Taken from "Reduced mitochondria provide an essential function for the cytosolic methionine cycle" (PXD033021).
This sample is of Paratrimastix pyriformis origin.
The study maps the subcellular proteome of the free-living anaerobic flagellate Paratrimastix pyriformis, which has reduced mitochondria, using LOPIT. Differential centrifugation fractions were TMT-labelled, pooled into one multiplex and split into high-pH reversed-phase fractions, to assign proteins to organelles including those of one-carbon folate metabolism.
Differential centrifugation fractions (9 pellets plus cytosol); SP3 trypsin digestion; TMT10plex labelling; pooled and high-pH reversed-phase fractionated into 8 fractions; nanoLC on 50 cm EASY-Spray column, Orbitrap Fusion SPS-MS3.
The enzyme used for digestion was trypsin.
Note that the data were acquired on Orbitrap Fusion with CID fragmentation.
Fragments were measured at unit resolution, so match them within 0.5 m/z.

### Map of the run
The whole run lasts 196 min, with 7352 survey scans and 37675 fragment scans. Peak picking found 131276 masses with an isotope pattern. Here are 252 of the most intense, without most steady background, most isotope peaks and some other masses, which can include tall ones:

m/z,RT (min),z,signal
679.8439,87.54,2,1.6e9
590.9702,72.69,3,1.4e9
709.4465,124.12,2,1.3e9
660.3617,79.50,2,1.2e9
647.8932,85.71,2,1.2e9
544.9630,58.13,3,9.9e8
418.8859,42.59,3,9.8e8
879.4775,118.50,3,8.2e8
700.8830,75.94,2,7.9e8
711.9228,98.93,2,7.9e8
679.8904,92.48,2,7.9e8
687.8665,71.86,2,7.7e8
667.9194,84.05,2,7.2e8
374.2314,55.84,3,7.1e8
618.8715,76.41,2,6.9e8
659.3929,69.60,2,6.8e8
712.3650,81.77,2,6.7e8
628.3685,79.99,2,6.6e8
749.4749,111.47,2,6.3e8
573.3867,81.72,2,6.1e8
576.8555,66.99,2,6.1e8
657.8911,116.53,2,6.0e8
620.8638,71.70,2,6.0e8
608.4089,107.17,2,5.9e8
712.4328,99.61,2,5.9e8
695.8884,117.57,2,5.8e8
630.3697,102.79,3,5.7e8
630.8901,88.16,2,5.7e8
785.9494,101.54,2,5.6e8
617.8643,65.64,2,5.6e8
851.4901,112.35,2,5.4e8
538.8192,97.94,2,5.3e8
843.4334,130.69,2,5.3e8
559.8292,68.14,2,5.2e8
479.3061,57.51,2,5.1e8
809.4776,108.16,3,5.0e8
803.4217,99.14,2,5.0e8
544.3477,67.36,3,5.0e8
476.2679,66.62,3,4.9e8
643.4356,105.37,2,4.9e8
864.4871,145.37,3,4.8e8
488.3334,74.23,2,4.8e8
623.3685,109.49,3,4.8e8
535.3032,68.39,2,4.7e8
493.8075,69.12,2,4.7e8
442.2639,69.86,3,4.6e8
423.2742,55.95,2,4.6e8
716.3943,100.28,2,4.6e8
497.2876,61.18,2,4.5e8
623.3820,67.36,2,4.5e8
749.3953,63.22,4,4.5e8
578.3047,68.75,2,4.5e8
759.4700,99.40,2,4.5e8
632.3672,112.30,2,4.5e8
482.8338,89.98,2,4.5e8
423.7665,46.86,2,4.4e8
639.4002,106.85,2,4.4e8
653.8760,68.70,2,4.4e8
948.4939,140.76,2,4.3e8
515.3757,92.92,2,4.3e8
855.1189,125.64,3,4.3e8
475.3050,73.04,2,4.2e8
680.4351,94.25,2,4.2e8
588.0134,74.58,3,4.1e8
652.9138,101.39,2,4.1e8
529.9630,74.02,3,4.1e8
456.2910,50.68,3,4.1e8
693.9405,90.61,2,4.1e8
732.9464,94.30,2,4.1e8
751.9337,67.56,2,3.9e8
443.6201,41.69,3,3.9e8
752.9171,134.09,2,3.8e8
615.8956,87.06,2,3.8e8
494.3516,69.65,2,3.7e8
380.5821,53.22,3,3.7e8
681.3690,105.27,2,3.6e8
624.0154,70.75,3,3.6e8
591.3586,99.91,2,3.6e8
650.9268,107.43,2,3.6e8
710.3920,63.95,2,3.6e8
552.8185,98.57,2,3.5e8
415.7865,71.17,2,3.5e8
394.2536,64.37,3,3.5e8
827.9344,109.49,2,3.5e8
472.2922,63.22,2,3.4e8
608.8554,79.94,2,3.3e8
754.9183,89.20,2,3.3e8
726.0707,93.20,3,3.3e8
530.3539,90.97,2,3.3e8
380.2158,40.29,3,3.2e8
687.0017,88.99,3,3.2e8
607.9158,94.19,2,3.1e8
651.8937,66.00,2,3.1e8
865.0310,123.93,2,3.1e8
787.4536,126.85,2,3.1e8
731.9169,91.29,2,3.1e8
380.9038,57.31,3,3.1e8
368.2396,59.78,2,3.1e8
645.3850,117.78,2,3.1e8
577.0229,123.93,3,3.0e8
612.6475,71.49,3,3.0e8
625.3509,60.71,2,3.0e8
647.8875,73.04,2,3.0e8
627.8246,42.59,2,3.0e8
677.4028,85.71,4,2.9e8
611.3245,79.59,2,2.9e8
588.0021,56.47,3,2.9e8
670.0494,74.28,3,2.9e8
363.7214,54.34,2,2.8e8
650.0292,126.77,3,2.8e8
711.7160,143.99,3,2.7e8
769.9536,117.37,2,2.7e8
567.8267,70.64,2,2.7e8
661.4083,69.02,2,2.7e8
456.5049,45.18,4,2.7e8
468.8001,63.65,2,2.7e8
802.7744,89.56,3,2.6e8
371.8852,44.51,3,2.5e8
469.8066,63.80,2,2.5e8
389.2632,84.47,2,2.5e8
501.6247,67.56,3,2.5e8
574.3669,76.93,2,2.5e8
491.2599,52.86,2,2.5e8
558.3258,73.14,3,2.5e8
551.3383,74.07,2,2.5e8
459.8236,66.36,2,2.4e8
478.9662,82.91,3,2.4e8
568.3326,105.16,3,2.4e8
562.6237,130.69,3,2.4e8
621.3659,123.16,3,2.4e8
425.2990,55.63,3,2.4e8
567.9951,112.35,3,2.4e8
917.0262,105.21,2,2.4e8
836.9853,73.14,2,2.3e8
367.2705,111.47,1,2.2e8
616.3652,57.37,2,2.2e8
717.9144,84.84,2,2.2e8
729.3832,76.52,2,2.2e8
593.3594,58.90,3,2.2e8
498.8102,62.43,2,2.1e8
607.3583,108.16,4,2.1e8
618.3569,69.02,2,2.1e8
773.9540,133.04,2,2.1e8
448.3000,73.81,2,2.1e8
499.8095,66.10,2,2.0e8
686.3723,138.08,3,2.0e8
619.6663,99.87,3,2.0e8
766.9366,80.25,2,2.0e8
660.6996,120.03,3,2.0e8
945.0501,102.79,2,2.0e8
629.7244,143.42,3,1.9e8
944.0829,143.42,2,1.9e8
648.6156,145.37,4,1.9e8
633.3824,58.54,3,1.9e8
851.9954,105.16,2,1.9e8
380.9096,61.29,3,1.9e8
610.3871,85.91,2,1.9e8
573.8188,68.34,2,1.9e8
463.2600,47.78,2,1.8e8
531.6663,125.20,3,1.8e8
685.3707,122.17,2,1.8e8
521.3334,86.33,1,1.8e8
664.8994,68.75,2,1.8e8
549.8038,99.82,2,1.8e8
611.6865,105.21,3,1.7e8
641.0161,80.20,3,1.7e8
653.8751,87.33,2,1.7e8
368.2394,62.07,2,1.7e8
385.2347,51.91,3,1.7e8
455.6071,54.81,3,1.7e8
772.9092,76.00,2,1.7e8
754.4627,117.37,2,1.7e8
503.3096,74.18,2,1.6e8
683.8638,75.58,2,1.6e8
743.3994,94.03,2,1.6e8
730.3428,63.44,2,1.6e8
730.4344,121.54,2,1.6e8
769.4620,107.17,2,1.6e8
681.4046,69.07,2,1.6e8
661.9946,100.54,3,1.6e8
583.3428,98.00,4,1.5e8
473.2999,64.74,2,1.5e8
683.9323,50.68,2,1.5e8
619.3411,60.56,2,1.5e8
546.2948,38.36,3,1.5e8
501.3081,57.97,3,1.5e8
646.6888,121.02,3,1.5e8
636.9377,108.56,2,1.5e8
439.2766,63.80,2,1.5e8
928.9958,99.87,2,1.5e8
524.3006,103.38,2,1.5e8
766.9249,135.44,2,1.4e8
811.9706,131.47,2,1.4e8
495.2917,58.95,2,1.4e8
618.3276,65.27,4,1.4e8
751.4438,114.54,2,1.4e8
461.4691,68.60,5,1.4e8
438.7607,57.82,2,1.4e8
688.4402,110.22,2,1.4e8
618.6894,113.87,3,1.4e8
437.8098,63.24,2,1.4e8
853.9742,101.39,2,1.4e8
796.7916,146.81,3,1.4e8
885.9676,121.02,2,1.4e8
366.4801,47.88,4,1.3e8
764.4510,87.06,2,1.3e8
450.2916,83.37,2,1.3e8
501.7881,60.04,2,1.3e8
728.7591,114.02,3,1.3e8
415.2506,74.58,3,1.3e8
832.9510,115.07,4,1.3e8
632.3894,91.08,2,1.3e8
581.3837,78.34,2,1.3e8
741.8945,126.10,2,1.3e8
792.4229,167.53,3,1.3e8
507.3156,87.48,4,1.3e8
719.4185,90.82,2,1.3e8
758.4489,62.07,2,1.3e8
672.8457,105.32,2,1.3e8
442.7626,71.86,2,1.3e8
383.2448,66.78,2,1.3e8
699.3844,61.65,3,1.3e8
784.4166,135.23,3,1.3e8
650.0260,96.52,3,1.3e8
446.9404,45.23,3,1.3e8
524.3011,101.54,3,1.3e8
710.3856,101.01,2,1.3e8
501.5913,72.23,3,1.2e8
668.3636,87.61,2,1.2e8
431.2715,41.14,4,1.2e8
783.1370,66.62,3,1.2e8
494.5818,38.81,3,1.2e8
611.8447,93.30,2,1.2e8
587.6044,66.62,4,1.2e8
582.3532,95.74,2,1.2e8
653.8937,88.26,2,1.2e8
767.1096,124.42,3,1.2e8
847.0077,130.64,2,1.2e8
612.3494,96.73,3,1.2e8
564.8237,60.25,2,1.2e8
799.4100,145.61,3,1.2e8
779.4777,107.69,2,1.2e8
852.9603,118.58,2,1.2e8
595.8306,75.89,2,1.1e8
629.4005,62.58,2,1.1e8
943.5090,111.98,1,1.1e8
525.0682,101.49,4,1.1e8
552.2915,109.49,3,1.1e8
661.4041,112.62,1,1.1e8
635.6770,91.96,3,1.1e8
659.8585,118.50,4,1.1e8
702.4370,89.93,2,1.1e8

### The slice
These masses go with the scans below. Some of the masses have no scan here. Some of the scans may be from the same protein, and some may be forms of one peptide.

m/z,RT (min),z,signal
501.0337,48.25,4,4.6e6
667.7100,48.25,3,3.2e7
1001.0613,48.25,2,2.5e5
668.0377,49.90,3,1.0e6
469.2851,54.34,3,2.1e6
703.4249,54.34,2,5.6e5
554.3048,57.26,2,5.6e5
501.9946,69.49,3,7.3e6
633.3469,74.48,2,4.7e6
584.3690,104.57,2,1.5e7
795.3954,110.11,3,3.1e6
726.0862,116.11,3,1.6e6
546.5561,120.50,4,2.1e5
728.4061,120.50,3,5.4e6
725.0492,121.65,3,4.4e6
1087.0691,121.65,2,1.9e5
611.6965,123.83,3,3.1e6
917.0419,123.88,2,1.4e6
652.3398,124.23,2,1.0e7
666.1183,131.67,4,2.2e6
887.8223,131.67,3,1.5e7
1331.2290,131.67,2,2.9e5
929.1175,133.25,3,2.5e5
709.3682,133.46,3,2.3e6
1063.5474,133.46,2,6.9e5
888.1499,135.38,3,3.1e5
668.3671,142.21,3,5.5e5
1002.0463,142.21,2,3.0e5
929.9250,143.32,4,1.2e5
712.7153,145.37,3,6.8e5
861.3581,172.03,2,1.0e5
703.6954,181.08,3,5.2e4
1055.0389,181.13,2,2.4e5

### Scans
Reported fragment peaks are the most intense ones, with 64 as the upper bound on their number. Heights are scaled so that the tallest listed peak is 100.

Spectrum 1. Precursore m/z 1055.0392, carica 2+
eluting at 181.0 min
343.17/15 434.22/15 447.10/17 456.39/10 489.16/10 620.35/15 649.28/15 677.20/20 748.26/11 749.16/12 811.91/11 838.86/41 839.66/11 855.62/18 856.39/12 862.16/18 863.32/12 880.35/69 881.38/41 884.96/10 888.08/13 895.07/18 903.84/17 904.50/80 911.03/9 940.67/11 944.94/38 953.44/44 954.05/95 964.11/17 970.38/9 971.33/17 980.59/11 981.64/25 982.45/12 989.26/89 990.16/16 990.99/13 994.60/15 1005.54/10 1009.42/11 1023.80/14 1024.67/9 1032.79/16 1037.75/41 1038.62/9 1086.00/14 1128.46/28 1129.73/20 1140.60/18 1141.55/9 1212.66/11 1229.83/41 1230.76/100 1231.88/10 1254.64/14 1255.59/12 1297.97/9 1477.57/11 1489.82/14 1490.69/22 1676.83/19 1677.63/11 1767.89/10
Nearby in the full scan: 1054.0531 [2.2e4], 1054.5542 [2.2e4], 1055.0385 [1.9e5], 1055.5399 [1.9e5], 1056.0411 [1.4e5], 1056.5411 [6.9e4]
Fragment ions:
m/z 434.22: y_4
m/z 620.35: y_5
m/z 880.35: y_7
m/z 981.64: y_8
m/z 1254.64: y_11
m/z 343.17: b_1
m/z 456.39: b_2
m/z 855.62: b_6
m/z 1229.83: b_10
m/z 1489.82: b_12
m/z 881.38: y_7 isotope
m/z 982.45: y_8 isotope
m/z 1255.59: y_11 isotope
Suggested sequence: [TMT6plex]-IIGWGVDGTTPYWMVAN (prob. 99%)

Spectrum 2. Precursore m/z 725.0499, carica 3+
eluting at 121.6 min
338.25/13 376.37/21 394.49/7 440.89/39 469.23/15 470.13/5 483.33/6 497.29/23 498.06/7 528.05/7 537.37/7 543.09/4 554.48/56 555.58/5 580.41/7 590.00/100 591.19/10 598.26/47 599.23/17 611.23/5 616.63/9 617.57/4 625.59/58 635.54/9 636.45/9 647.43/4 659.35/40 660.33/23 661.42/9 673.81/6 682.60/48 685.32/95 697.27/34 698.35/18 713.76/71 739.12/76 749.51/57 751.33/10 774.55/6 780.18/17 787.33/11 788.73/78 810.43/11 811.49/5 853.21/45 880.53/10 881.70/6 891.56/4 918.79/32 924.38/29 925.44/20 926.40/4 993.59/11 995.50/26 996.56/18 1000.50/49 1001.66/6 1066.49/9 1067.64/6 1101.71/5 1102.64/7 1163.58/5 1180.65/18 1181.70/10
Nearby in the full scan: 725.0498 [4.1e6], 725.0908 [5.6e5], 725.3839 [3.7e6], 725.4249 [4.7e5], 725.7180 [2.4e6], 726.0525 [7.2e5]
Fragment ions:
m/z 338.25: y_2
m/z 469.23: y_3
m/z 598.26: y_4
m/z 697.27: y_5
m/z 810.43: y_6
m/z 924.38: y_7
m/z 995.50: y_8
m/z 1066.49: y_9
m/z 1180.65: y_10
m/z 647.43: y_11 2+
m/z 537.37: b_3
m/z 636.45: b_4
m/z 751.33: b_5
m/z 376.37: b_5 2+
m/z 880.53: b_6
m/z 440.89: b_6 2+
m/z 993.59: b_7
m/z 497.29: b_7 2+
m/z 554.48: b_8 2+
m/z 590.00: b_9 2+
m/z 625.59: b_10 2+
m/z 682.60: b_11 2+
m/z 739.12: b_12 2+
m/z 788.73: b_13 2+
m/z 853.21: b_14 2+
m/z 918.79: b_15 2+
m/z 1000.50: b_16 2+
m/z 1163.58: y_10-NH3
m/z 470.13: y_3 isotope
m/z 599.23: y_4 isotope
m/z 698.35: y_5 isotope
m/z 811.49: y_6 isotope
m/z 881.70: b_6 isotope
m/z 925.44: y_7 isotope
m/z 996.56: y_8 isotope
m/z 1067.64: y_9 isotope
m/z 1181.70: y_10 isotope
Suggested sequence: [TMT6plex]-HGLVDEINAANLVEMYR (prob. 99%)

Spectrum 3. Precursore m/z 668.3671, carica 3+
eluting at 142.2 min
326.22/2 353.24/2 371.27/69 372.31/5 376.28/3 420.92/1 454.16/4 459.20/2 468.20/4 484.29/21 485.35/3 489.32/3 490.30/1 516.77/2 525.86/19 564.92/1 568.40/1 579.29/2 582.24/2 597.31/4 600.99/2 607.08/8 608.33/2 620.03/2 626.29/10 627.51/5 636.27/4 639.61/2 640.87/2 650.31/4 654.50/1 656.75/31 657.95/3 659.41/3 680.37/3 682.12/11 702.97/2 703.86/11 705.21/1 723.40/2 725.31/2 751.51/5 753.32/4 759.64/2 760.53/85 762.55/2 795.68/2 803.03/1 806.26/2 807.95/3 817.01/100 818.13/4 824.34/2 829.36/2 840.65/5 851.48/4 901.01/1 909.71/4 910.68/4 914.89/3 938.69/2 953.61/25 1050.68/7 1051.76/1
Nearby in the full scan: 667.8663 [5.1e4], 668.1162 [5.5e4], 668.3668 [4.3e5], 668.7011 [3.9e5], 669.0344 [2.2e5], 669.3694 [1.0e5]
Fragment ions:
m/z 371.27: y_3
m/z 484.29: y_4
m/z 597.31: y_5
m/z 840.65: y_7
m/z 636.27: b_3
m/z 824.34: b_5
m/z 703.86: b_10 2+
m/z 760.53: b_11 2+
m/z 817.01: b_12 2+
m/z 525.86: y_9 2+ or b_7 2+
m/z 953.61: y_8 or b_6
m/z 372.31: y_3 isotope
m/z 485.35: y_4 isotope
Suggested sequence: [TMT6plex]-FC[Carbamidomethyl]VSTEPIDQLIPVR (prob. 99%)

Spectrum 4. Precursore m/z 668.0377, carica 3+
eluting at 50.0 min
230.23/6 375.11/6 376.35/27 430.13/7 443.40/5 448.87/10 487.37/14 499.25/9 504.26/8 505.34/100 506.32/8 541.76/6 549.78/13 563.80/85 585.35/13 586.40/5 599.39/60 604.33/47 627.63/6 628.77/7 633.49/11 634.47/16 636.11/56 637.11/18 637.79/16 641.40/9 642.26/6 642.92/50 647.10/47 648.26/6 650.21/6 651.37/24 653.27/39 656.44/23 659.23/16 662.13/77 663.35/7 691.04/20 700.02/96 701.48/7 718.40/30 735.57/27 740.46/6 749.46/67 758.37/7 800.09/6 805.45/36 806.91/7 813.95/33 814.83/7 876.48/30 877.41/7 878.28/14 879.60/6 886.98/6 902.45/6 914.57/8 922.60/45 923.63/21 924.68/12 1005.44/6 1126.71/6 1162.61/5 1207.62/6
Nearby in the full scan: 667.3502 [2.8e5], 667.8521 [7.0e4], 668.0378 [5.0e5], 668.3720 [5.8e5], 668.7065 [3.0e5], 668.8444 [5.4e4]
Fragment ions:
m/z 376.35: y_1
m/z 505.34: y_2
m/z 604.33: y_3
m/z 718.40: y_4
m/z 805.45: y_5
m/z 876.48: y_6
m/z 1005.44: y_7
m/z 1207.62: y_9
m/z 653.27: y_10 2+
m/z 758.37: y_13 2+
m/z 487.37: b_2
m/z 641.40: b_4
m/z 448.87: b_7 2+
m/z 499.25: b_8 2+
m/z 1126.71: b_9
m/z 563.80: b_9 2+
m/z 599.39: b_10 2+
m/z 642.92: b_11 2+
m/z 700.02: b_12 2+
m/z 749.46: b_13 2+
m/z 813.95: b_14 2+
m/z 800.09: y_14-H2O 2+
m/z 691.04: b_12-H2O 2+
m/z 740.46: b_13-H2O 2+
m/z 662.13: precursor-H2O 3+
m/z 506.32: y_2 isotope
m/z 877.41: y_6 isotope
Suggested sequence: [TMT6plex]-RTPGGPTTEASNVQ[Deamidated]K[TMT6plex] (prob. 98%)

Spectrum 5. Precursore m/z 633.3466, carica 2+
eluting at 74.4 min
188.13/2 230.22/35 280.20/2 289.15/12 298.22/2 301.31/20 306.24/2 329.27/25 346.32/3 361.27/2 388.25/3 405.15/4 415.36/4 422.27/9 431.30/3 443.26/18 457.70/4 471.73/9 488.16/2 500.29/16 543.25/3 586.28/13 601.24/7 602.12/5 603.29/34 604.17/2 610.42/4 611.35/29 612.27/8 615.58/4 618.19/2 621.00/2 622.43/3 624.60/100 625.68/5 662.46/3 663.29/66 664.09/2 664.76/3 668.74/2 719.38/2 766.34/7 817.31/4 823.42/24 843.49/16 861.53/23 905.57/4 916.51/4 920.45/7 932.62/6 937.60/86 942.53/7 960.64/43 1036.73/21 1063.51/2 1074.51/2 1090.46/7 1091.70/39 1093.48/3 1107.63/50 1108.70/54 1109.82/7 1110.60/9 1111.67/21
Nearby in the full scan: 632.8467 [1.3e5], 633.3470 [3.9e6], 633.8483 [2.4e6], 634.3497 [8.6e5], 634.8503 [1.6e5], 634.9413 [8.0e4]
Fragment ions:
m/z 306.24: y_2
m/z 405.15: y_3
m/z 603.29: y_5
m/z 766.34: y_6
m/z 823.42: y_7
m/z 937.60: y_8
m/z 329.27: b_1
m/z 443.26: b_2
m/z 500.29: b_3
m/z 663.29: b_4
m/z 861.53: b_6
m/z 960.64: b_7
m/z 1091.70: b_8
m/z 289.15: y_2-NH3
m/z 388.25: y_3-NH3
m/z 586.28: y_5-NH3
m/z 920.45: y_8-NH3
m/z 843.49: b_6-H2O
m/z 942.53: b_7-H2O
m/z 1074.51: b_8-NH3
m/z 301.31: a_1
m/z 415.36: a_2
m/z 624.60: precursor-H2O 2+
m/z 604.17: y_5 isotope
Suggested sequence: [TMT6plex]-VNGYPTVMR (prob. 99%)

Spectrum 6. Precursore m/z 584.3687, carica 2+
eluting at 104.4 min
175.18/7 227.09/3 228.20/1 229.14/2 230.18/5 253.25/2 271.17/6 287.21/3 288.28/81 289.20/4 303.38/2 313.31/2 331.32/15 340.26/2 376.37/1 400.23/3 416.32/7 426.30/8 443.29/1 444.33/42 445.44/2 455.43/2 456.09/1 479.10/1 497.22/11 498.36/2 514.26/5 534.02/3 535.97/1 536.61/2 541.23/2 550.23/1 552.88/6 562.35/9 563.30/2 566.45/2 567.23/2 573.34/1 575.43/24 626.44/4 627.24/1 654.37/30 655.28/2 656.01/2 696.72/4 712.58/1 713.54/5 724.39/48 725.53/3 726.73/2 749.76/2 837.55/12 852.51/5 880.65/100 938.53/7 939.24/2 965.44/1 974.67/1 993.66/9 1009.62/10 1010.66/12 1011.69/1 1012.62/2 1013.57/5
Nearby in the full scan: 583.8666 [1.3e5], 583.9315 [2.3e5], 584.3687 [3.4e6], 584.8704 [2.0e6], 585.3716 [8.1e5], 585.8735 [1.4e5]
Fragment ions:
m/z 175.18: y_1
m/z 288.28: y_2
m/z 514.26: y_4
m/z 724.39: y_6
m/z 837.55: y_7
m/z 331.32: b_1
m/z 444.33: b_2
m/z 654.37: b_4
m/z 880.65: b_6
m/z 993.66: b_7
m/z 271.17: y_2-NH3
m/z 400.23: y_3-NH3
m/z 497.22: y_4-NH3
m/z 426.30: b_2-H2O
m/z 303.38: a_1
m/z 416.32: a_2
m/z 626.44: a_4
m/z 852.51: a_6
m/z 575.43: precursor-H2O 2+
m/z 445.44: b_2 isotope
m/z 498.36: y_4-NH3 isotope
m/z 655.28: b_4 isotope
m/z 725.53: y_6 isotope
Suggested sequence: [TMT6plex]-TIPIPEIR (prob. 99%)

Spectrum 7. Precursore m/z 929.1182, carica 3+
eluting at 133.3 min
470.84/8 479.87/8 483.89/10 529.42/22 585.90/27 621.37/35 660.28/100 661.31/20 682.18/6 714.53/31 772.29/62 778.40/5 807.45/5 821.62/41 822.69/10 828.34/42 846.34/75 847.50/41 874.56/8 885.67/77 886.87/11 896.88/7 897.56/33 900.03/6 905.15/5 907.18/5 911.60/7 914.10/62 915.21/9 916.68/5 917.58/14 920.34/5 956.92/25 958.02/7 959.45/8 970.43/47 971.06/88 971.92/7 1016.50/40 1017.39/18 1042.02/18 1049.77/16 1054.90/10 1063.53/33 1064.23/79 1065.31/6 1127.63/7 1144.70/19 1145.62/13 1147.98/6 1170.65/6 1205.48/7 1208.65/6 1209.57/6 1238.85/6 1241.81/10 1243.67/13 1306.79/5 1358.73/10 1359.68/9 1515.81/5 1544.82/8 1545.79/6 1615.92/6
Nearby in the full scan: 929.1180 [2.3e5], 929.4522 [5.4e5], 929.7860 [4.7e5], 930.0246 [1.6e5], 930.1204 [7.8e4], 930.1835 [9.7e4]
Fragment ions:
m/z 660.28: y_6
m/z 846.34: y_7
m/z 959.45: y_8
m/z 1016.50: y_9
m/z 1144.70: y_10
m/z 1243.67: y_11
m/z 1358.73: y_12
m/z 1544.82: y_13
m/z 1615.92: y_14
m/z 479.87: b_6 2+
m/z 529.42: b_7 2+
m/z 1170.65: b_8
m/z 585.90: b_8 2+
m/z 1241.81: b_9
m/z 621.37: b_9 2+
m/z 714.53: b_10 2+
m/z 772.29: b_11 2+
m/z 821.62: b_12 2+
m/z 885.67: b_13 2+
m/z 914.10: b_14 2+
m/z 970.43: b_15 2+
m/z 1063.53: b_16 2+
m/z 1205.48: b_19 2+
m/z 1127.63: y_10-NH3
m/z 1054.90: b_16-H2O 2+ or b_16-NH3 2+
m/z 661.31: y_6 isotope
m/z 847.50: y_7 isotope
m/z 1017.39: y_9 isotope
m/z 1145.62: y_10 isotope
m/z 1359.68: y_12 isotope
m/z 1545.79: y_13 isotope
Suggested sequence: [TMT6plex]-WASHSC[Carbamidomethyl]VIAWDVQGIWPADSDR (prob. 98%)

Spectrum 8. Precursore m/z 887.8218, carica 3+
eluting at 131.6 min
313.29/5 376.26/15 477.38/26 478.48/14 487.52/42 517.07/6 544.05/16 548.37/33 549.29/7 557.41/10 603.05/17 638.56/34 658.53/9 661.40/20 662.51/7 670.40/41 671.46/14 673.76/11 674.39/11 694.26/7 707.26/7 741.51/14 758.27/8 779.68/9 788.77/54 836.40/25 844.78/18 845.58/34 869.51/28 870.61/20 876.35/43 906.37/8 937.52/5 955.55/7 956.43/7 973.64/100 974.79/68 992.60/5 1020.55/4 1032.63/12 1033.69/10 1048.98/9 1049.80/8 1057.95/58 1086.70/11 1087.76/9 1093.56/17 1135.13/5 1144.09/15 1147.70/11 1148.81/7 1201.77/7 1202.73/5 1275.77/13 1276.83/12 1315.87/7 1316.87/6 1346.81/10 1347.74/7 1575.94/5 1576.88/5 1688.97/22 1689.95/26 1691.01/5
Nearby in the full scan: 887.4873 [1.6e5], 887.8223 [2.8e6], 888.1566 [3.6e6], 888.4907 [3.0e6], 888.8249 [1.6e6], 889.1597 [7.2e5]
Fragment ions:
m/z 376.26: y_1
m/z 477.38: y_2
m/z 548.37: y_3
m/z 661.40: y_4
m/z 876.35: y_6
m/z 973.64: y_7
m/z 487.52: y_7 2+
m/z 1086.70: y_8
m/z 544.05: y_8 2+
m/z 1201.77: y_9
m/z 1315.87: y_10
m/z 658.53: y_10 2+
m/z 758.27: y_13 2+
m/z 557.41: b_3
m/z 670.40: b_4
m/z 741.51: b_5
m/z 869.51: b_6
m/z 1032.63: b_7
m/z 1147.70: b_8
m/z 603.05: b_9 2+
m/z 1275.77: b_10
m/z 638.56: b_10 2+
m/z 1346.81: b_11
m/z 673.76: b_11 2+
m/z 1575.94: b_13
m/z 788.77: b_13 2+
m/z 1688.97: b_14
m/z 844.78: b_14 2+
m/z 1057.95: b_18 2+
m/z 1093.56: b_19 2+
m/z 955.55: y_7-H2O
m/z 779.68: b_13-H2O 2+
m/z 836.40: b_14-H2O 2+ or b_14-NH3 2+
m/z 549.29: y_3 isotope
m/z 662.51: y_4 isotope
m/z 671.46: b_4 isotope
m/z 870.61: b_6 isotope
m/z 974.79: y_7 isotope
m/z 1033.69: b_7 isotope
m/z 1087.76: y_8 isotope
m/z 1148.81: b_8 isotope
m/z 1202.73: y_9 isotope
m/z 1276.83: b_10 isotope
m/z 1316.87: y_10 isotope
m/z 1347.74: b_11 isotope
m/z 1576.88: b_13 isotope
m/z 1689.95: b_14 isotope
Suggested sequence: [TMT6plex]-DVLIAQYDGAANDLPSQLATK[TMT6plex] (prob. 99%)

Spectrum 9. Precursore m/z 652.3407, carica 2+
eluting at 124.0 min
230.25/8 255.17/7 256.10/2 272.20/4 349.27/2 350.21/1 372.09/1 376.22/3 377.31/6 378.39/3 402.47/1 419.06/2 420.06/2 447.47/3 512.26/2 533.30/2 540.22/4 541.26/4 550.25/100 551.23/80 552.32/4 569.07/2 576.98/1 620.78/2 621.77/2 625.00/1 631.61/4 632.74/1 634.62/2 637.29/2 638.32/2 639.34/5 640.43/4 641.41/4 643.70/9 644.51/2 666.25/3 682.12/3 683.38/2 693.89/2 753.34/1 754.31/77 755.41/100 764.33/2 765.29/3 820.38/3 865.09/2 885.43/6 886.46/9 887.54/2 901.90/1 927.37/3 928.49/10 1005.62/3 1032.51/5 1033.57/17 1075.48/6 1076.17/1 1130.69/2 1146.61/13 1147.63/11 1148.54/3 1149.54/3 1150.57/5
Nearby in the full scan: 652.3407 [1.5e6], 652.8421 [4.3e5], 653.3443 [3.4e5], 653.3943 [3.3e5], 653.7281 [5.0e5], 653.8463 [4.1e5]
Fragment ions:
m/z 272.20: y_2
m/z 550.25: y_4
m/z 764.33: y_6
m/z 927.37: y_7
m/z 377.31: b_1
m/z 540.22: b_2
m/z 639.34: b_3
m/z 754.31: b_4
m/z 885.43: b_5
m/z 1032.51: b_6
m/z 255.17: y_2-NH3
m/z 533.30: y_4-NH3
m/z 349.27: a_1
m/z 512.26: a_2
Suggested sequence: [TMT6plex]-FYVDMFPR (prob. 99%)

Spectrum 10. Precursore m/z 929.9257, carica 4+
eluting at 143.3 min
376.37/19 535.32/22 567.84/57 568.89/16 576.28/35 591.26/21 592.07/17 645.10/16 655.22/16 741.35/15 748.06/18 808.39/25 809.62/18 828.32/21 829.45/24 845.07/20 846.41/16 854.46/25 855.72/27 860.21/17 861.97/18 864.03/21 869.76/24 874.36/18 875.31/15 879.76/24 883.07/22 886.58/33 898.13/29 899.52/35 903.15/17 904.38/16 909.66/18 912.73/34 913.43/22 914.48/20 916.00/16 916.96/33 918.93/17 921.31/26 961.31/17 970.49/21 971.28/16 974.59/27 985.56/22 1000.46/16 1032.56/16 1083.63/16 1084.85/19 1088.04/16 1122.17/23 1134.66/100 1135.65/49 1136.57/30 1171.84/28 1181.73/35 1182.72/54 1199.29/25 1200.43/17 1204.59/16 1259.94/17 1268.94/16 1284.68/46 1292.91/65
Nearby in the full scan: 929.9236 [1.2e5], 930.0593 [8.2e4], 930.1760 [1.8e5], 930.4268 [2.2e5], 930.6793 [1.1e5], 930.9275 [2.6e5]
Fragment ions:
m/z 535.32: y_4
m/z 808.39: y_6
m/z 1134.66: y_10
m/z 567.84: y_10 2+
m/z 1000.46: y_18 2+
m/z 854.46: b_6
m/z 1181.73: b_9
m/z 1199.29: b_21 2+
m/z 1268.94: b_10 or y_23 2+
m/z 1135.65: y_10 isotope
Suggested sequence: [TMT6plex]-IQLAAQDLVSC[Carbamidomethyl]DSSSM[Oxidation]GC[Carbamidomethyl]NGGWPSAAWSTMQR (prob. 90%)

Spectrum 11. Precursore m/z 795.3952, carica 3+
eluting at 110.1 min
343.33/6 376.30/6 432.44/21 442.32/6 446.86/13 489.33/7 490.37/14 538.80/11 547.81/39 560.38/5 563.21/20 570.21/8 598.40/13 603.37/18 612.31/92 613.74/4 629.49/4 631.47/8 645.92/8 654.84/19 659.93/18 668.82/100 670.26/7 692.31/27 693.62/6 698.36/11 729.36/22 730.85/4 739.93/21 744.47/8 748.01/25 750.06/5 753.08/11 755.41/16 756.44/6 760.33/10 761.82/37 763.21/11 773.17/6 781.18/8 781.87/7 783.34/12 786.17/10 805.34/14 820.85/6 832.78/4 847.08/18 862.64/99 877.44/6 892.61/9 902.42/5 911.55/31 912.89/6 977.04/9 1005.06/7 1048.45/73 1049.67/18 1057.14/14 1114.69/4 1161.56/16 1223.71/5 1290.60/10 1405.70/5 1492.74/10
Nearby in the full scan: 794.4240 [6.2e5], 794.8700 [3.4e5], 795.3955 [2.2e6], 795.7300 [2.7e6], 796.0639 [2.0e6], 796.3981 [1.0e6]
Fragment ions:
m/z 563.21: y_4
m/z 692.31: y_5
m/z 805.34: y_6
m/z 862.64: y_7
m/z 1048.45: y_8
m/z 1161.56: y_9
m/z 1290.60: y_10
m/z 645.92: y_10 2+
m/z 1405.70: y_11
m/z 1492.74: y_12
m/z 343.33: b_1
m/z 442.32: b_2
m/z 698.36: b_4
m/z 755.41: b_5
m/z 892.61: b_6
m/z 446.86: b_6 2+
m/z 490.37: b_7 2+
m/z 547.81: b_8 2+
m/z 1223.71: b_9
m/z 612.31: b_9 2+
m/z 668.82: b_10 2+
m/z 761.82: b_11 2+
m/z 847.08: b_13 2+
m/z 911.55: b_14 2+
m/z 977.04: b_15 2+
m/z 1057.14: b_16 2+
m/z 603.37: b_9-H2O 2+
m/z 659.93: b_10-H2O 2+
m/z 753.08: b_11-H2O 2+
m/z 902.42: b_14-H2O 2+
m/z 756.44: b_5 isotope
Suggested sequence: [TMT6plex]-LVQQGHSDELWGLEMC[Carbamidomethyl]PR (prob. 99%)

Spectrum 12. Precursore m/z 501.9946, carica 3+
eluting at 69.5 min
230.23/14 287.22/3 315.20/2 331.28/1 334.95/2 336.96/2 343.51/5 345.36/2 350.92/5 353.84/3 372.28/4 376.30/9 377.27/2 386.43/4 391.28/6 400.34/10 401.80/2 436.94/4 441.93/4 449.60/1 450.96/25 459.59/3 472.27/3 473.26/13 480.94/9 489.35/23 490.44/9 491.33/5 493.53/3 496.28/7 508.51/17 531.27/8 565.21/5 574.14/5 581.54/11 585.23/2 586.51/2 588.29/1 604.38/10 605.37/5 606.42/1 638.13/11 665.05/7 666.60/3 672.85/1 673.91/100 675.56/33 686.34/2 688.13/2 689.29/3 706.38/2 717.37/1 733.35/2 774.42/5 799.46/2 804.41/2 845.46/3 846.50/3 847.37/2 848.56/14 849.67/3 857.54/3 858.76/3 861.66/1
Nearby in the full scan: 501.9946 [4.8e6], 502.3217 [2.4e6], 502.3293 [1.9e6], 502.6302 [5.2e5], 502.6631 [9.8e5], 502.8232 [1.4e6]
Fragment ions:
m/z 376.30: y_1
m/z 489.35: y_2
m/z 604.38: y_3
m/z 581.54: y_6 2+
m/z 450.96: b_4 2+
m/z 508.51: b_5 2+
m/z 315.20: a_1
m/z 377.27: y_1 isotope
m/z 490.44: y_2 isotope
m/z 605.37: y_3 isotope
Suggested sequence: [TMT6plex]-IK[TMT6plex]AEDLK[TMT6plex] (prob. 99%)

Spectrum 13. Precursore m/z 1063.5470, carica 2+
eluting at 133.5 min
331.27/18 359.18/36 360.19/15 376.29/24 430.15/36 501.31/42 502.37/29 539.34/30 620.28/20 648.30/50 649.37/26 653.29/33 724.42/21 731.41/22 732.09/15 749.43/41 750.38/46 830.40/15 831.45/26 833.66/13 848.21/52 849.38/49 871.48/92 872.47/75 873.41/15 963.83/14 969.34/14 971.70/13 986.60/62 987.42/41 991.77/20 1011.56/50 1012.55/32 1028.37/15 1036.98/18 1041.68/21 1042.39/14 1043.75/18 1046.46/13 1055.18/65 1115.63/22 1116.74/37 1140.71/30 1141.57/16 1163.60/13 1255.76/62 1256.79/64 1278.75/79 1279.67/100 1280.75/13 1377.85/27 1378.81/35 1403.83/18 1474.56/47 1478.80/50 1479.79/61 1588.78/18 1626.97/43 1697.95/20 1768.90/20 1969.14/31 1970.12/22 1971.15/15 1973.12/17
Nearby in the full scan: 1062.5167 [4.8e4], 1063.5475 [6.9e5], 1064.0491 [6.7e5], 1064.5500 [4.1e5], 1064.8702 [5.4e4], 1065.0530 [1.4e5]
Fragment ions:
m/z 376.29: y_1
m/z 539.34: y_2
m/z 653.29: y_3
m/z 724.42: y_4
m/z 871.48: y_5
m/z 986.60: y_6
m/z 1115.63: y_7
m/z 1278.75: y_8
m/z 1377.85: y_9
m/z 1478.80: y_10
m/z 359.18: b_1
m/z 430.15: b_2
m/z 501.31: b_3
m/z 648.30: b_4
m/z 749.43: b_5
m/z 1011.56: b_7
m/z 1140.71: b_8
m/z 1255.76: b_9
m/z 731.41: b_5-H2O
m/z 830.40: b_6-H2O
m/z 331.27: a_1
m/z 620.28: a_4
m/z 649.37: b_4 isotope
m/z 987.42: y_6 isotope
m/z 1012.55: b_7 isotope
m/z 1141.57: b_8 isotope
Suggested sequence: [TMT6plex]-EAAFTVYEDFANYK[TMT6plex] (prob. 99%)

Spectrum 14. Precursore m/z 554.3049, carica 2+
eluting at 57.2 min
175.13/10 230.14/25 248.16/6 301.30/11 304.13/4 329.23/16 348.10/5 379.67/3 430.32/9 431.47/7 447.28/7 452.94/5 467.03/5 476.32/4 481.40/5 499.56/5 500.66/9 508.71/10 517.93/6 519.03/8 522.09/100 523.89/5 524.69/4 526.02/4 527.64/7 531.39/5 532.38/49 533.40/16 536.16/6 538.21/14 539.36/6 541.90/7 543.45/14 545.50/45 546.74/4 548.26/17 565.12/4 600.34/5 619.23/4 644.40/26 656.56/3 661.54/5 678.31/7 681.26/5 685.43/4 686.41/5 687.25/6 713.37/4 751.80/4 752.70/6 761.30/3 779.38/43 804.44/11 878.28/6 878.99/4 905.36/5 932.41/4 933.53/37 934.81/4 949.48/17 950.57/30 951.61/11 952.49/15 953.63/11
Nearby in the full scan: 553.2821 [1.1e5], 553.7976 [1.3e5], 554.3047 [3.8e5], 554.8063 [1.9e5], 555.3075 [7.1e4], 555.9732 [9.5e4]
Fragment ions:
m/z 175.13: y_1
m/z 304.13: y_2
m/z 678.31: y_5
m/z 779.38: y_6
m/z 329.23: b_1
m/z 430.32: b_2
m/z 543.45: b_3
m/z 644.40: b_4
m/z 804.44: b_5
m/z 933.53: b_6
m/z 548.26: y_4-NH3
m/z 761.30: y_6-H2O
m/z 301.30: a_1
m/z 545.50: precursor-H2O 2+
Suggested sequence: [TMT6plex]-VTLTC[Carbamidomethyl]ER (prob. 90%)

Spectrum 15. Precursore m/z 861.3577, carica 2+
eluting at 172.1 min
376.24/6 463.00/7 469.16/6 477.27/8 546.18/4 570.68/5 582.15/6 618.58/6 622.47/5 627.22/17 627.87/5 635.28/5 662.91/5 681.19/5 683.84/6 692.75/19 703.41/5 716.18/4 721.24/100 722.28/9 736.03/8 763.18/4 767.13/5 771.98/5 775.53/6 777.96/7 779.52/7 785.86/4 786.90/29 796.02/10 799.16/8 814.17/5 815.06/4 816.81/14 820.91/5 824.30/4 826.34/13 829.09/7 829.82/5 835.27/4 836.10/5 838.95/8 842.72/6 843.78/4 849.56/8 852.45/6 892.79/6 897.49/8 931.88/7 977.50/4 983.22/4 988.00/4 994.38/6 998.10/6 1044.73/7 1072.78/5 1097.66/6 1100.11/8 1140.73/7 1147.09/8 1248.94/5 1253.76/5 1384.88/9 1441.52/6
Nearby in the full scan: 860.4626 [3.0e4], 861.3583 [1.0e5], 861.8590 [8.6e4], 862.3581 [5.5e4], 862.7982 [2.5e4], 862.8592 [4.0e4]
Fragment ions:
m/z 469.16: y_4
m/z 897.49: b_6
m/z 1140.73: b_8
m/z 1253.76: b_9
m/z 1384.88: b_10
Suggested sequence: [TMT6plex]-SAC[Carbamidomethyl]SMMDQLMGMM (prob. 90%)

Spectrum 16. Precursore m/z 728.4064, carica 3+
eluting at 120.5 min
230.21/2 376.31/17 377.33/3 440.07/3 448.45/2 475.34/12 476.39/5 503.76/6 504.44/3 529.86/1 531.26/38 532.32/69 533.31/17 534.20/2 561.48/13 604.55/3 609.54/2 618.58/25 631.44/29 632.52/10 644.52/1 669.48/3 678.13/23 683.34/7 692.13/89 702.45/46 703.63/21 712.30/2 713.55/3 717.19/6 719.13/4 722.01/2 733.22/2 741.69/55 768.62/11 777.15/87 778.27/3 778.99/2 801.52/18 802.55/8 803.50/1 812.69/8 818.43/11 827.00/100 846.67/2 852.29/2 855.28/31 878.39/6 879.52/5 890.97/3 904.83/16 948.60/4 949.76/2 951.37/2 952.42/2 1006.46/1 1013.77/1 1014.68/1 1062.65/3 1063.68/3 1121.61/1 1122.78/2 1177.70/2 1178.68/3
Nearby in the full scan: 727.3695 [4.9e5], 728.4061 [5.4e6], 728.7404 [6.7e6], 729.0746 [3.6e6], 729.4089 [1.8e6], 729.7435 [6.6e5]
Fragment ions:
m/z 376.31: y_1
m/z 475.34: y_2
m/z 532.32: y_3
m/z 631.44: y_4
m/z 702.45: y_5
m/z 801.52: y_6
m/z 948.60: y_7
m/z 1062.65: y_8
m/z 1177.70: y_9
m/z 722.01: y_11 2+
m/z 827.00: y_13 2+
m/z 531.26: b_2
m/z 878.39: b_5
m/z 503.76: b_6 2+
m/z 1121.61: b_7
m/z 561.48: b_7 2+
m/z 618.58: b_8 2+
m/z 692.13: b_9 2+
m/z 741.69: b_10 2+
m/z 777.15: b_11 2+
m/z 855.28: b_13 2+
m/z 904.83: b_14 2+
m/z 377.33: y_1 isotope
m/z 476.39: y_2 isotope
m/z 533.31: y_3 isotope
m/z 632.52: y_4 isotope
m/z 703.63: y_5 isotope
m/z 802.55: y_6 isotope
m/z 879.52: b_5 isotope
m/z 949.76: y_7 isotope
Suggested sequence: [TMT6plex]-WDPLHQDNFVAVGVK[TMT6plex] (prob. 99%)

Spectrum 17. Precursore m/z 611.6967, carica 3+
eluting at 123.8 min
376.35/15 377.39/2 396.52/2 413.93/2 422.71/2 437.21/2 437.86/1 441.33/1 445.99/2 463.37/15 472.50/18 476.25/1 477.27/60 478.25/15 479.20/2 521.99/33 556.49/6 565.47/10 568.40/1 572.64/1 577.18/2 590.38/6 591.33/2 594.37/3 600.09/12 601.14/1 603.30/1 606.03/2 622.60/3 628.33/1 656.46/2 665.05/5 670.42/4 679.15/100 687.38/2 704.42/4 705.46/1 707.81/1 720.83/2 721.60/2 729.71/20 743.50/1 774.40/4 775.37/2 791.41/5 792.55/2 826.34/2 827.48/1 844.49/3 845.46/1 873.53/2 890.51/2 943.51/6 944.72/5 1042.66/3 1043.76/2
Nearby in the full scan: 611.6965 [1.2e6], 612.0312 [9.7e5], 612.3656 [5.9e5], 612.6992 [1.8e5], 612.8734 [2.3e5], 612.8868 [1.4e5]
Fragment ions:
m/z 376.35: y_1
m/z 477.27: y_2
m/z 590.38: y_3
m/z 704.42: y_4
m/z 791.41: y_5
m/z 445.99: y_6 2+
m/z 844.49: b_6
m/z 943.51: b_7
m/z 472.50: b_7 2+
m/z 1042.66: b_8
m/z 521.99: b_8 2+
m/z 565.47: b_9 2+
m/z 679.15: b_11 2+
m/z 729.71: b_12 2+
m/z 873.53: y_6-NH3
m/z 594.37: y_9-H2O 2+
m/z 463.37: b_7-H2O 2+
m/z 556.49: b_9-H2O 2+
m/z 377.39: y_1 isotope
m/z 478.25: y_2 isotope
m/z 591.33: y_3 isotope
m/z 705.46: y_4 isotope
m/z 792.55: y_5 isotope
m/z 845.46: b_6 isotope
Suggested sequence: [TMT6plex]-GEVLDTVVSNITK[TMT6plex] (prob. 99%)

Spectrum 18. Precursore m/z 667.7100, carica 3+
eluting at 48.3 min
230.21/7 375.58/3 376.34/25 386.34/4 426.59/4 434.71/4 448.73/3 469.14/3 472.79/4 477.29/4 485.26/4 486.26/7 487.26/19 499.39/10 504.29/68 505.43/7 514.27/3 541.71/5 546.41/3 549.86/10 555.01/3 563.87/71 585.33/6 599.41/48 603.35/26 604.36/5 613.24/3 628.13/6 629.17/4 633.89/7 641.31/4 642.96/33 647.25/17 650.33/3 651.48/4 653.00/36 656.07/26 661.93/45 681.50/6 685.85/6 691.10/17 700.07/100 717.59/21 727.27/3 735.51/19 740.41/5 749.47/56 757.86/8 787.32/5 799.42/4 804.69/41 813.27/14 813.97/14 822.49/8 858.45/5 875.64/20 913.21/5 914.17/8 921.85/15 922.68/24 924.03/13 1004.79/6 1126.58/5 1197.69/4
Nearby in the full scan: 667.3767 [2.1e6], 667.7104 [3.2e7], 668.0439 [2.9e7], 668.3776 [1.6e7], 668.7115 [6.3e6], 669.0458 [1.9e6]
Compared with scan 4, this peptide measures about 0.98 Da lighter. Recurring here: that scan's b_8 2+, b_9, b_9 2+, b_10 2+, b_11 2+, b_12 2+, b_13 2+ and y_1.
Fragment ions:
m/z 376.34: y_1
m/z 504.29: y_2
m/z 603.35: y_3
m/z 717.59: y_4
m/z 804.69: y_5
m/z 875.64: y_6
m/z 1004.79: y_7
m/z 757.86: y_13 2+
m/z 386.34: b_1
m/z 487.26: b_2
m/z 641.31: b_4
m/z 448.73: b_7 2+
m/z 499.39: b_8 2+
m/z 1126.58: b_9
m/z 563.87: b_9 2+
m/z 1197.69: b_10
m/z 599.41: b_10 2+
m/z 642.96: b_11 2+
m/z 700.07: b_12 2+
m/z 749.47: b_13 2+
m/z 813.27: b_14 2+
m/z 691.10: b_12-H2O 2+
m/z 661.93: precursor-H2O 3+
m/z 505.43: y_2 isotope
m/z 604.36: y_3 isotope
Suggested sequence: [TMT6plex]-RTPGGPTTEASNVQK[TMT6plex] (prob. 99%)

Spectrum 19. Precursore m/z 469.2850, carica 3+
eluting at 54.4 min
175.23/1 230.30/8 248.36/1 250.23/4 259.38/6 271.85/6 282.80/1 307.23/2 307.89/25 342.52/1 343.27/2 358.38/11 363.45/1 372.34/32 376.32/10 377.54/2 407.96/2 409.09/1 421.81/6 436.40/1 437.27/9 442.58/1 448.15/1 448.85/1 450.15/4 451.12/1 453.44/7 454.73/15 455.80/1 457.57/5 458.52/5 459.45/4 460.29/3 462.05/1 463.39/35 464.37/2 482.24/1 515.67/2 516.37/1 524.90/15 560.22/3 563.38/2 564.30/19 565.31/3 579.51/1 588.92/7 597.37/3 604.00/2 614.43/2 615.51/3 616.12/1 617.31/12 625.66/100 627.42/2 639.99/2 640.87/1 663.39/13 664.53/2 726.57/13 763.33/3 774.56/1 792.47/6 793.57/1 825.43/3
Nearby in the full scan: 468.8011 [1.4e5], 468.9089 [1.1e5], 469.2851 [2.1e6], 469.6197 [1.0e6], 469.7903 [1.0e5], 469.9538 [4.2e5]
Fragment ions:
m/z 376.32: y_1
m/z 564.30: y_3
m/z 663.39: y_4
m/z 792.47: y_5
m/z 454.73: y_6 2+
m/z 343.27: b_1
m/z 250.23: b_2 2+
m/z 307.89: b_3 2+
m/z 372.34: b_4 2+
m/z 421.81: b_5 2+
m/z 597.37: b_3-NH3
m/z 825.43: b_5-NH3
m/z 565.31: y_3 isotope
m/z 664.53: y_4 isotope
m/z 793.57: y_5 isotope
Suggested sequence: [TMT6plex]-LRDEVTSK[TMT6plex] (prob. 99%)

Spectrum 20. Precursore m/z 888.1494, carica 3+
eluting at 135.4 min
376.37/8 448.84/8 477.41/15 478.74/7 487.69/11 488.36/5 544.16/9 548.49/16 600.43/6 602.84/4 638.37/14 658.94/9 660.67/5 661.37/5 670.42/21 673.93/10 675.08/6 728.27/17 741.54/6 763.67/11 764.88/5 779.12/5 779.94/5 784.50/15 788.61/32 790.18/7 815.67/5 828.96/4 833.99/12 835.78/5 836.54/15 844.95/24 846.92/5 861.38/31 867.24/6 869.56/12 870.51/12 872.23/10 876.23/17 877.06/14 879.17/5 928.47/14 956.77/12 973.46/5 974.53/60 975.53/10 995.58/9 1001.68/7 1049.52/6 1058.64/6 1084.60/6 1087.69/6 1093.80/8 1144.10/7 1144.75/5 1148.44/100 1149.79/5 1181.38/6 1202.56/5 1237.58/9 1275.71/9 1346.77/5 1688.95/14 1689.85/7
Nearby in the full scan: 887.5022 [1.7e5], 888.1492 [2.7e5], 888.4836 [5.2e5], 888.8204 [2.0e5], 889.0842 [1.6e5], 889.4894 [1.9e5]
Relative to scan 8, the neutral mass is about 0.98 Da heavier. Shared peaks include that scan's b_14, b_14 2+, b_19 2+, y_1, y_2, y_3, y_4 and y_10 2+.
Fragment ions:
m/z 376.37: y_1
m/z 477.41: y_2
m/z 548.49: y_3
m/z 661.37: y_4
m/z 974.53: y_7
m/z 1087.69: y_8
m/z 1202.56: y_9
m/z 658.94: y_10 2+
m/z 670.42: b_4
m/z 741.54: b_5
m/z 869.56: b_6
m/z 1275.71: b_10
m/z 638.37: b_10 2+
m/z 1346.77: b_11
m/z 673.93: b_11 2+
m/z 788.61: b_13 2+
m/z 1688.95: b_14
m/z 844.95: b_14 2+
m/z 1001.68: b_17 2+
m/z 1093.80: b_19 2+
m/z 1144.10: b_20 2+
m/z 1084.60: b_19-H2O 2+
m/z 928.47: b_16-H2O 2+ or b_16-NH3 2+
m/z 975.53: y_7 isotope
m/z 1689.85: b_14 isotope
Suggested sequence: [TMT6plex]-DVLIAQYDGAANDLPSQ[Deamidated]LATK[TMT6plex] (prob. 98%)

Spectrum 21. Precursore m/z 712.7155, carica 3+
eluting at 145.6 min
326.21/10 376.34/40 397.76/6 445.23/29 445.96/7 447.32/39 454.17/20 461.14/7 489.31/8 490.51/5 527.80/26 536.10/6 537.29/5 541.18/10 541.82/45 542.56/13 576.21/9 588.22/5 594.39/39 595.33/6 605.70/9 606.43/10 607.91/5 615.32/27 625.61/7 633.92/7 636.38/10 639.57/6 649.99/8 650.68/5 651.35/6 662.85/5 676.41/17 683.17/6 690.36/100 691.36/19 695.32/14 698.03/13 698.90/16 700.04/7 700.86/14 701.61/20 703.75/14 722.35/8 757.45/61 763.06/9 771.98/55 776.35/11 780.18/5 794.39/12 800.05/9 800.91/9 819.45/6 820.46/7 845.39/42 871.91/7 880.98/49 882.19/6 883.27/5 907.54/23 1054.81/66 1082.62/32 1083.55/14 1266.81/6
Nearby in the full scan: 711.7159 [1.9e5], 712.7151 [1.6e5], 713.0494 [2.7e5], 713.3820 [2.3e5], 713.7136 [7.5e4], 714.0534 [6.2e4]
Fragment ions:
m/z 376.34: y_1
m/z 447.32: y_2
m/z 594.39: y_3
m/z 757.45: y_4
m/z 1082.62: y_7
m/z 541.82: y_7 2+
m/z 615.32: y_8 2+
m/z 722.35: y_10 2+
m/z 636.38: b_4
m/z 794.39: b_6
m/z 907.54: b_7
m/z 454.17: b_7 2+
m/z 527.80: b_8 2+
m/z 576.21: b_9 2+
m/z 633.92: b_10 2+
m/z 690.36: b_11 2+
m/z 771.98: b_12 2+
m/z 845.39: b_13 2+
m/z 880.98: b_14 2+
m/z 606.43: y_8-H2O 2+
m/z 662.85: y_9-H2O 2+
m/z 776.35: b_6-H2O
m/z 445.23: b_7-H2O 2+
m/z 763.06: b_12-H2O 2+
m/z 871.91: b_14-H2O 2+
m/z 595.33: y_3 isotope
m/z 1083.55: y_7 isotope
Suggested sequence: [TMT6plex]-GM[Oxidation]MAGTLFPDIYFAK[TMT6plex] (prob. 55%); alternatively [TMT6plex]-GMM[Oxidation]AGTLFPDIYFAK[TMT6plex] (prob. 45%)
The fragments leave the site open.

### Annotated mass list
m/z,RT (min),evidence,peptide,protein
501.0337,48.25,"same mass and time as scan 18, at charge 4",[TMT6plex]-RTPGGPTTEASNVQK[TMT6plex],Phosphate transport (Pho88) (A0ABQ8UEA4)
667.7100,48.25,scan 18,[TMT6plex]-RTPGGPTTEASNVQK[TMT6plex],Phosphate transport (Pho88) (A0ABQ8UEA4)
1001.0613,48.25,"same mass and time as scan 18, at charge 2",[TMT6plex]-RTPGGPTTEASNVQK[TMT6plex],Phosphate transport (Pho88) (A0ABQ8UEA4)
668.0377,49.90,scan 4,[TMT6plex]-RTPGGPTTEASNVQ[Deamidated]K[TMT6plex],Phosphate transport (Pho88) (A0ABQ8UEA4)
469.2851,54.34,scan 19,[TMT6plex]-LRDEVTSK[TMT6plex],DNA-directed RNA polymerase II subunit RPB7 (A0ABQ8UN72)
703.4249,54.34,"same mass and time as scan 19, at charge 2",[TMT6plex]-LRDEVTSK[TMT6plex],DNA-directed RNA polymerase II subunit RPB7 (A0ABQ8UN72)
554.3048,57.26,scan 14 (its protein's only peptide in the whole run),[TMT6plex]-VTLTC[Carbamidomethyl]ER,Uncharacterized protein (A0ABQ8UJE6) (rests on one peptide)
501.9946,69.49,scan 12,[TMT6plex]-IK[TMT6plex]AEDLK[TMT6plex],Cathepsin B (A0ABQ8UJB0)
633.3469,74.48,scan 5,[TMT6plex]-VNGYPTVMR,protein disulfide-isomerase (A0ABQ8UVN5)
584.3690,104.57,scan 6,[TMT6plex]-TIPIPEIR,protein disulfide-isomerase (A0ABQ8UVN5)
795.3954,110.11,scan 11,[TMT6plex]-LVQQGHSDELWGLEMC[Carbamidomethyl]PR,77 kDa echinoderm microtubule-associated protein (A0ABQ8UN04)
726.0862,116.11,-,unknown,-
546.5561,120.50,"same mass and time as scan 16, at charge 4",[TMT6plex]-WDPLHQDNFVAVGVK[TMT6plex],77 kDa echinoderm microtubule-associated protein (A0ABQ8UN04)
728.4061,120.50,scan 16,[TMT6plex]-WDPLHQDNFVAVGVK[TMT6plex],77 kDa echinoderm microtubule-associated protein (A0ABQ8UN04)
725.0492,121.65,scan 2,[TMT6plex]-HGLVDEINAANLVEMYR,protein disulfide-isomerase (A0ABQ8UVN5)
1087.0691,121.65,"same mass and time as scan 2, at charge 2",[TMT6plex]-HGLVDEINAANLVEMYR,protein disulfide-isomerase (A0ABQ8UVN5)
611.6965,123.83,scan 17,[TMT6plex]-GEVLDTVVSNITK[TMT6plex],DNA-directed RNA polymerase II subunit RPB7 (A0ABQ8UN72)
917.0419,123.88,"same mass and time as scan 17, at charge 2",[TMT6plex]-GEVLDTVVSNITK[TMT6plex],DNA-directed RNA polymerase II subunit RPB7 (A0ABQ8UN72)
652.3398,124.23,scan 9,[TMT6plex]-FYVDMFPR,protein disulfide-isomerase (A0ABQ8UVN5)
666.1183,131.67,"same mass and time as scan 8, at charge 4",[TMT6plex]-DVLIAQYDGAANDLPSQLATK[TMT6plex],protein disulfide-isomerase (A0ABQ8UVN5)
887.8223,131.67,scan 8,[TMT6plex]-DVLIAQYDGAANDLPSQLATK[TMT6plex],protein disulfide-isomerase (A0ABQ8UVN5)
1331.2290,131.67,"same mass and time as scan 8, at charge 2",[TMT6plex]-DVLIAQYDGAANDLPSQLATK[TMT6plex],protein disulfide-isomerase (A0ABQ8UVN5)
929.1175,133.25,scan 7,[TMT6plex]-WASHSC[Carbamidomethyl]VIAWDVQGIWPADSDR,77 kDa echinoderm microtubule-associated protein (A0ABQ8UN04)
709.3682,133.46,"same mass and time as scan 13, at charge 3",[TMT6plex]-EAAFTVYEDFANYK[TMT6plex],Cathepsin B (A0ABQ8UJB0)
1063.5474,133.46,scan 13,[TMT6plex]-EAAFTVYEDFANYK[TMT6plex],Cathepsin B (A0ABQ8UJB0)
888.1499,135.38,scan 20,[TMT6plex]-DVLIAQYDGAANDLPSQ[Deamidated]LATK[TMT6plex],protein disulfide-isomerase (A0ABQ8UVN5)
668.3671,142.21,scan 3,[TMT6plex]-FC[Carbamidomethyl]VSTEPIDQLIPVR,Phosphate transport (Pho88) (A0ABQ8UEA4)
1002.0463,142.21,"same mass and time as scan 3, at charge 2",[TMT6plex]-FC[Carbamidomethyl]VSTEPIDQLIPVR,Phosphate transport (Pho88) (A0ABQ8UEA4)
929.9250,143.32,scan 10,[TMT6plex]-IQLAAQDLVSC[Carbamidomethyl]DSSSM[Oxidation]GC[Carbamidomethyl]NGGWPSAAWSTMQR,Cathepsin B (A0ABQ8UJB0)
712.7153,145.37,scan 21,[TMT6plex]-GM[Oxidation]MAGTLFPDIYFAK[TMT6plex] (site uncertain),protein disulfide-isomerase (A0ABQ8UVN5)
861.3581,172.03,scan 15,[TMT6plex]-SAC[Carbamidomethyl]SMMDQLMGMM,protein disulfide-isomerase (A0ABQ8UVN5)
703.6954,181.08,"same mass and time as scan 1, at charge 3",[TMT6plex]-IIGWGVDGTTPYWMVAN,Cathepsin B (A0ABQ8UJB0)
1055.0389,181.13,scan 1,[TMT6plex]-IIGWGVDGTTPYWMVAN,Cathepsin B (A0ABQ8UJB0)

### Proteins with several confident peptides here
- Scans 1, 10, 12 and 13: 4 peptides of Cathepsin B (PAPYR_4851, A0ABQ8UJB0). These scans cover residues 41-47, 125-156, 226-239 and 258-274 of its 308 residues.
- Scans 2, 5, 6, 8, 9, 15, 20 and 21: 7 peptides of protein disulfide-isomerase (PAPYR_2003, A0ABQ8UVN5). These scans cover residues 37-44, 73-97, 123-130, 228-244 and 437-466 of its 505 residues.
- Scans 3, 4 and 18: 2 peptides of Phosphate transport (Pho88) (PAPYR_6859, A0ABQ8UEA4). These scans cover residues 757-771 and 898-912 of its 1016 residues.
- Scans 7, 11 and 16: 3 peptides of 77 kDa echinoderm microtubule-associated protein (PAPYR_3190, A0ABQ8UN04). These scans cover residues 247-261, 386-403 and 540-561 of its 637 residues.
- Scans 17 and 19: 2 peptides of DNA-directed RNA polymerase II subunit RPB7 (PAPYR_3274, A0ABQ8UN72). These scans cover residues 30-37 and 81-93 of its 221 residues.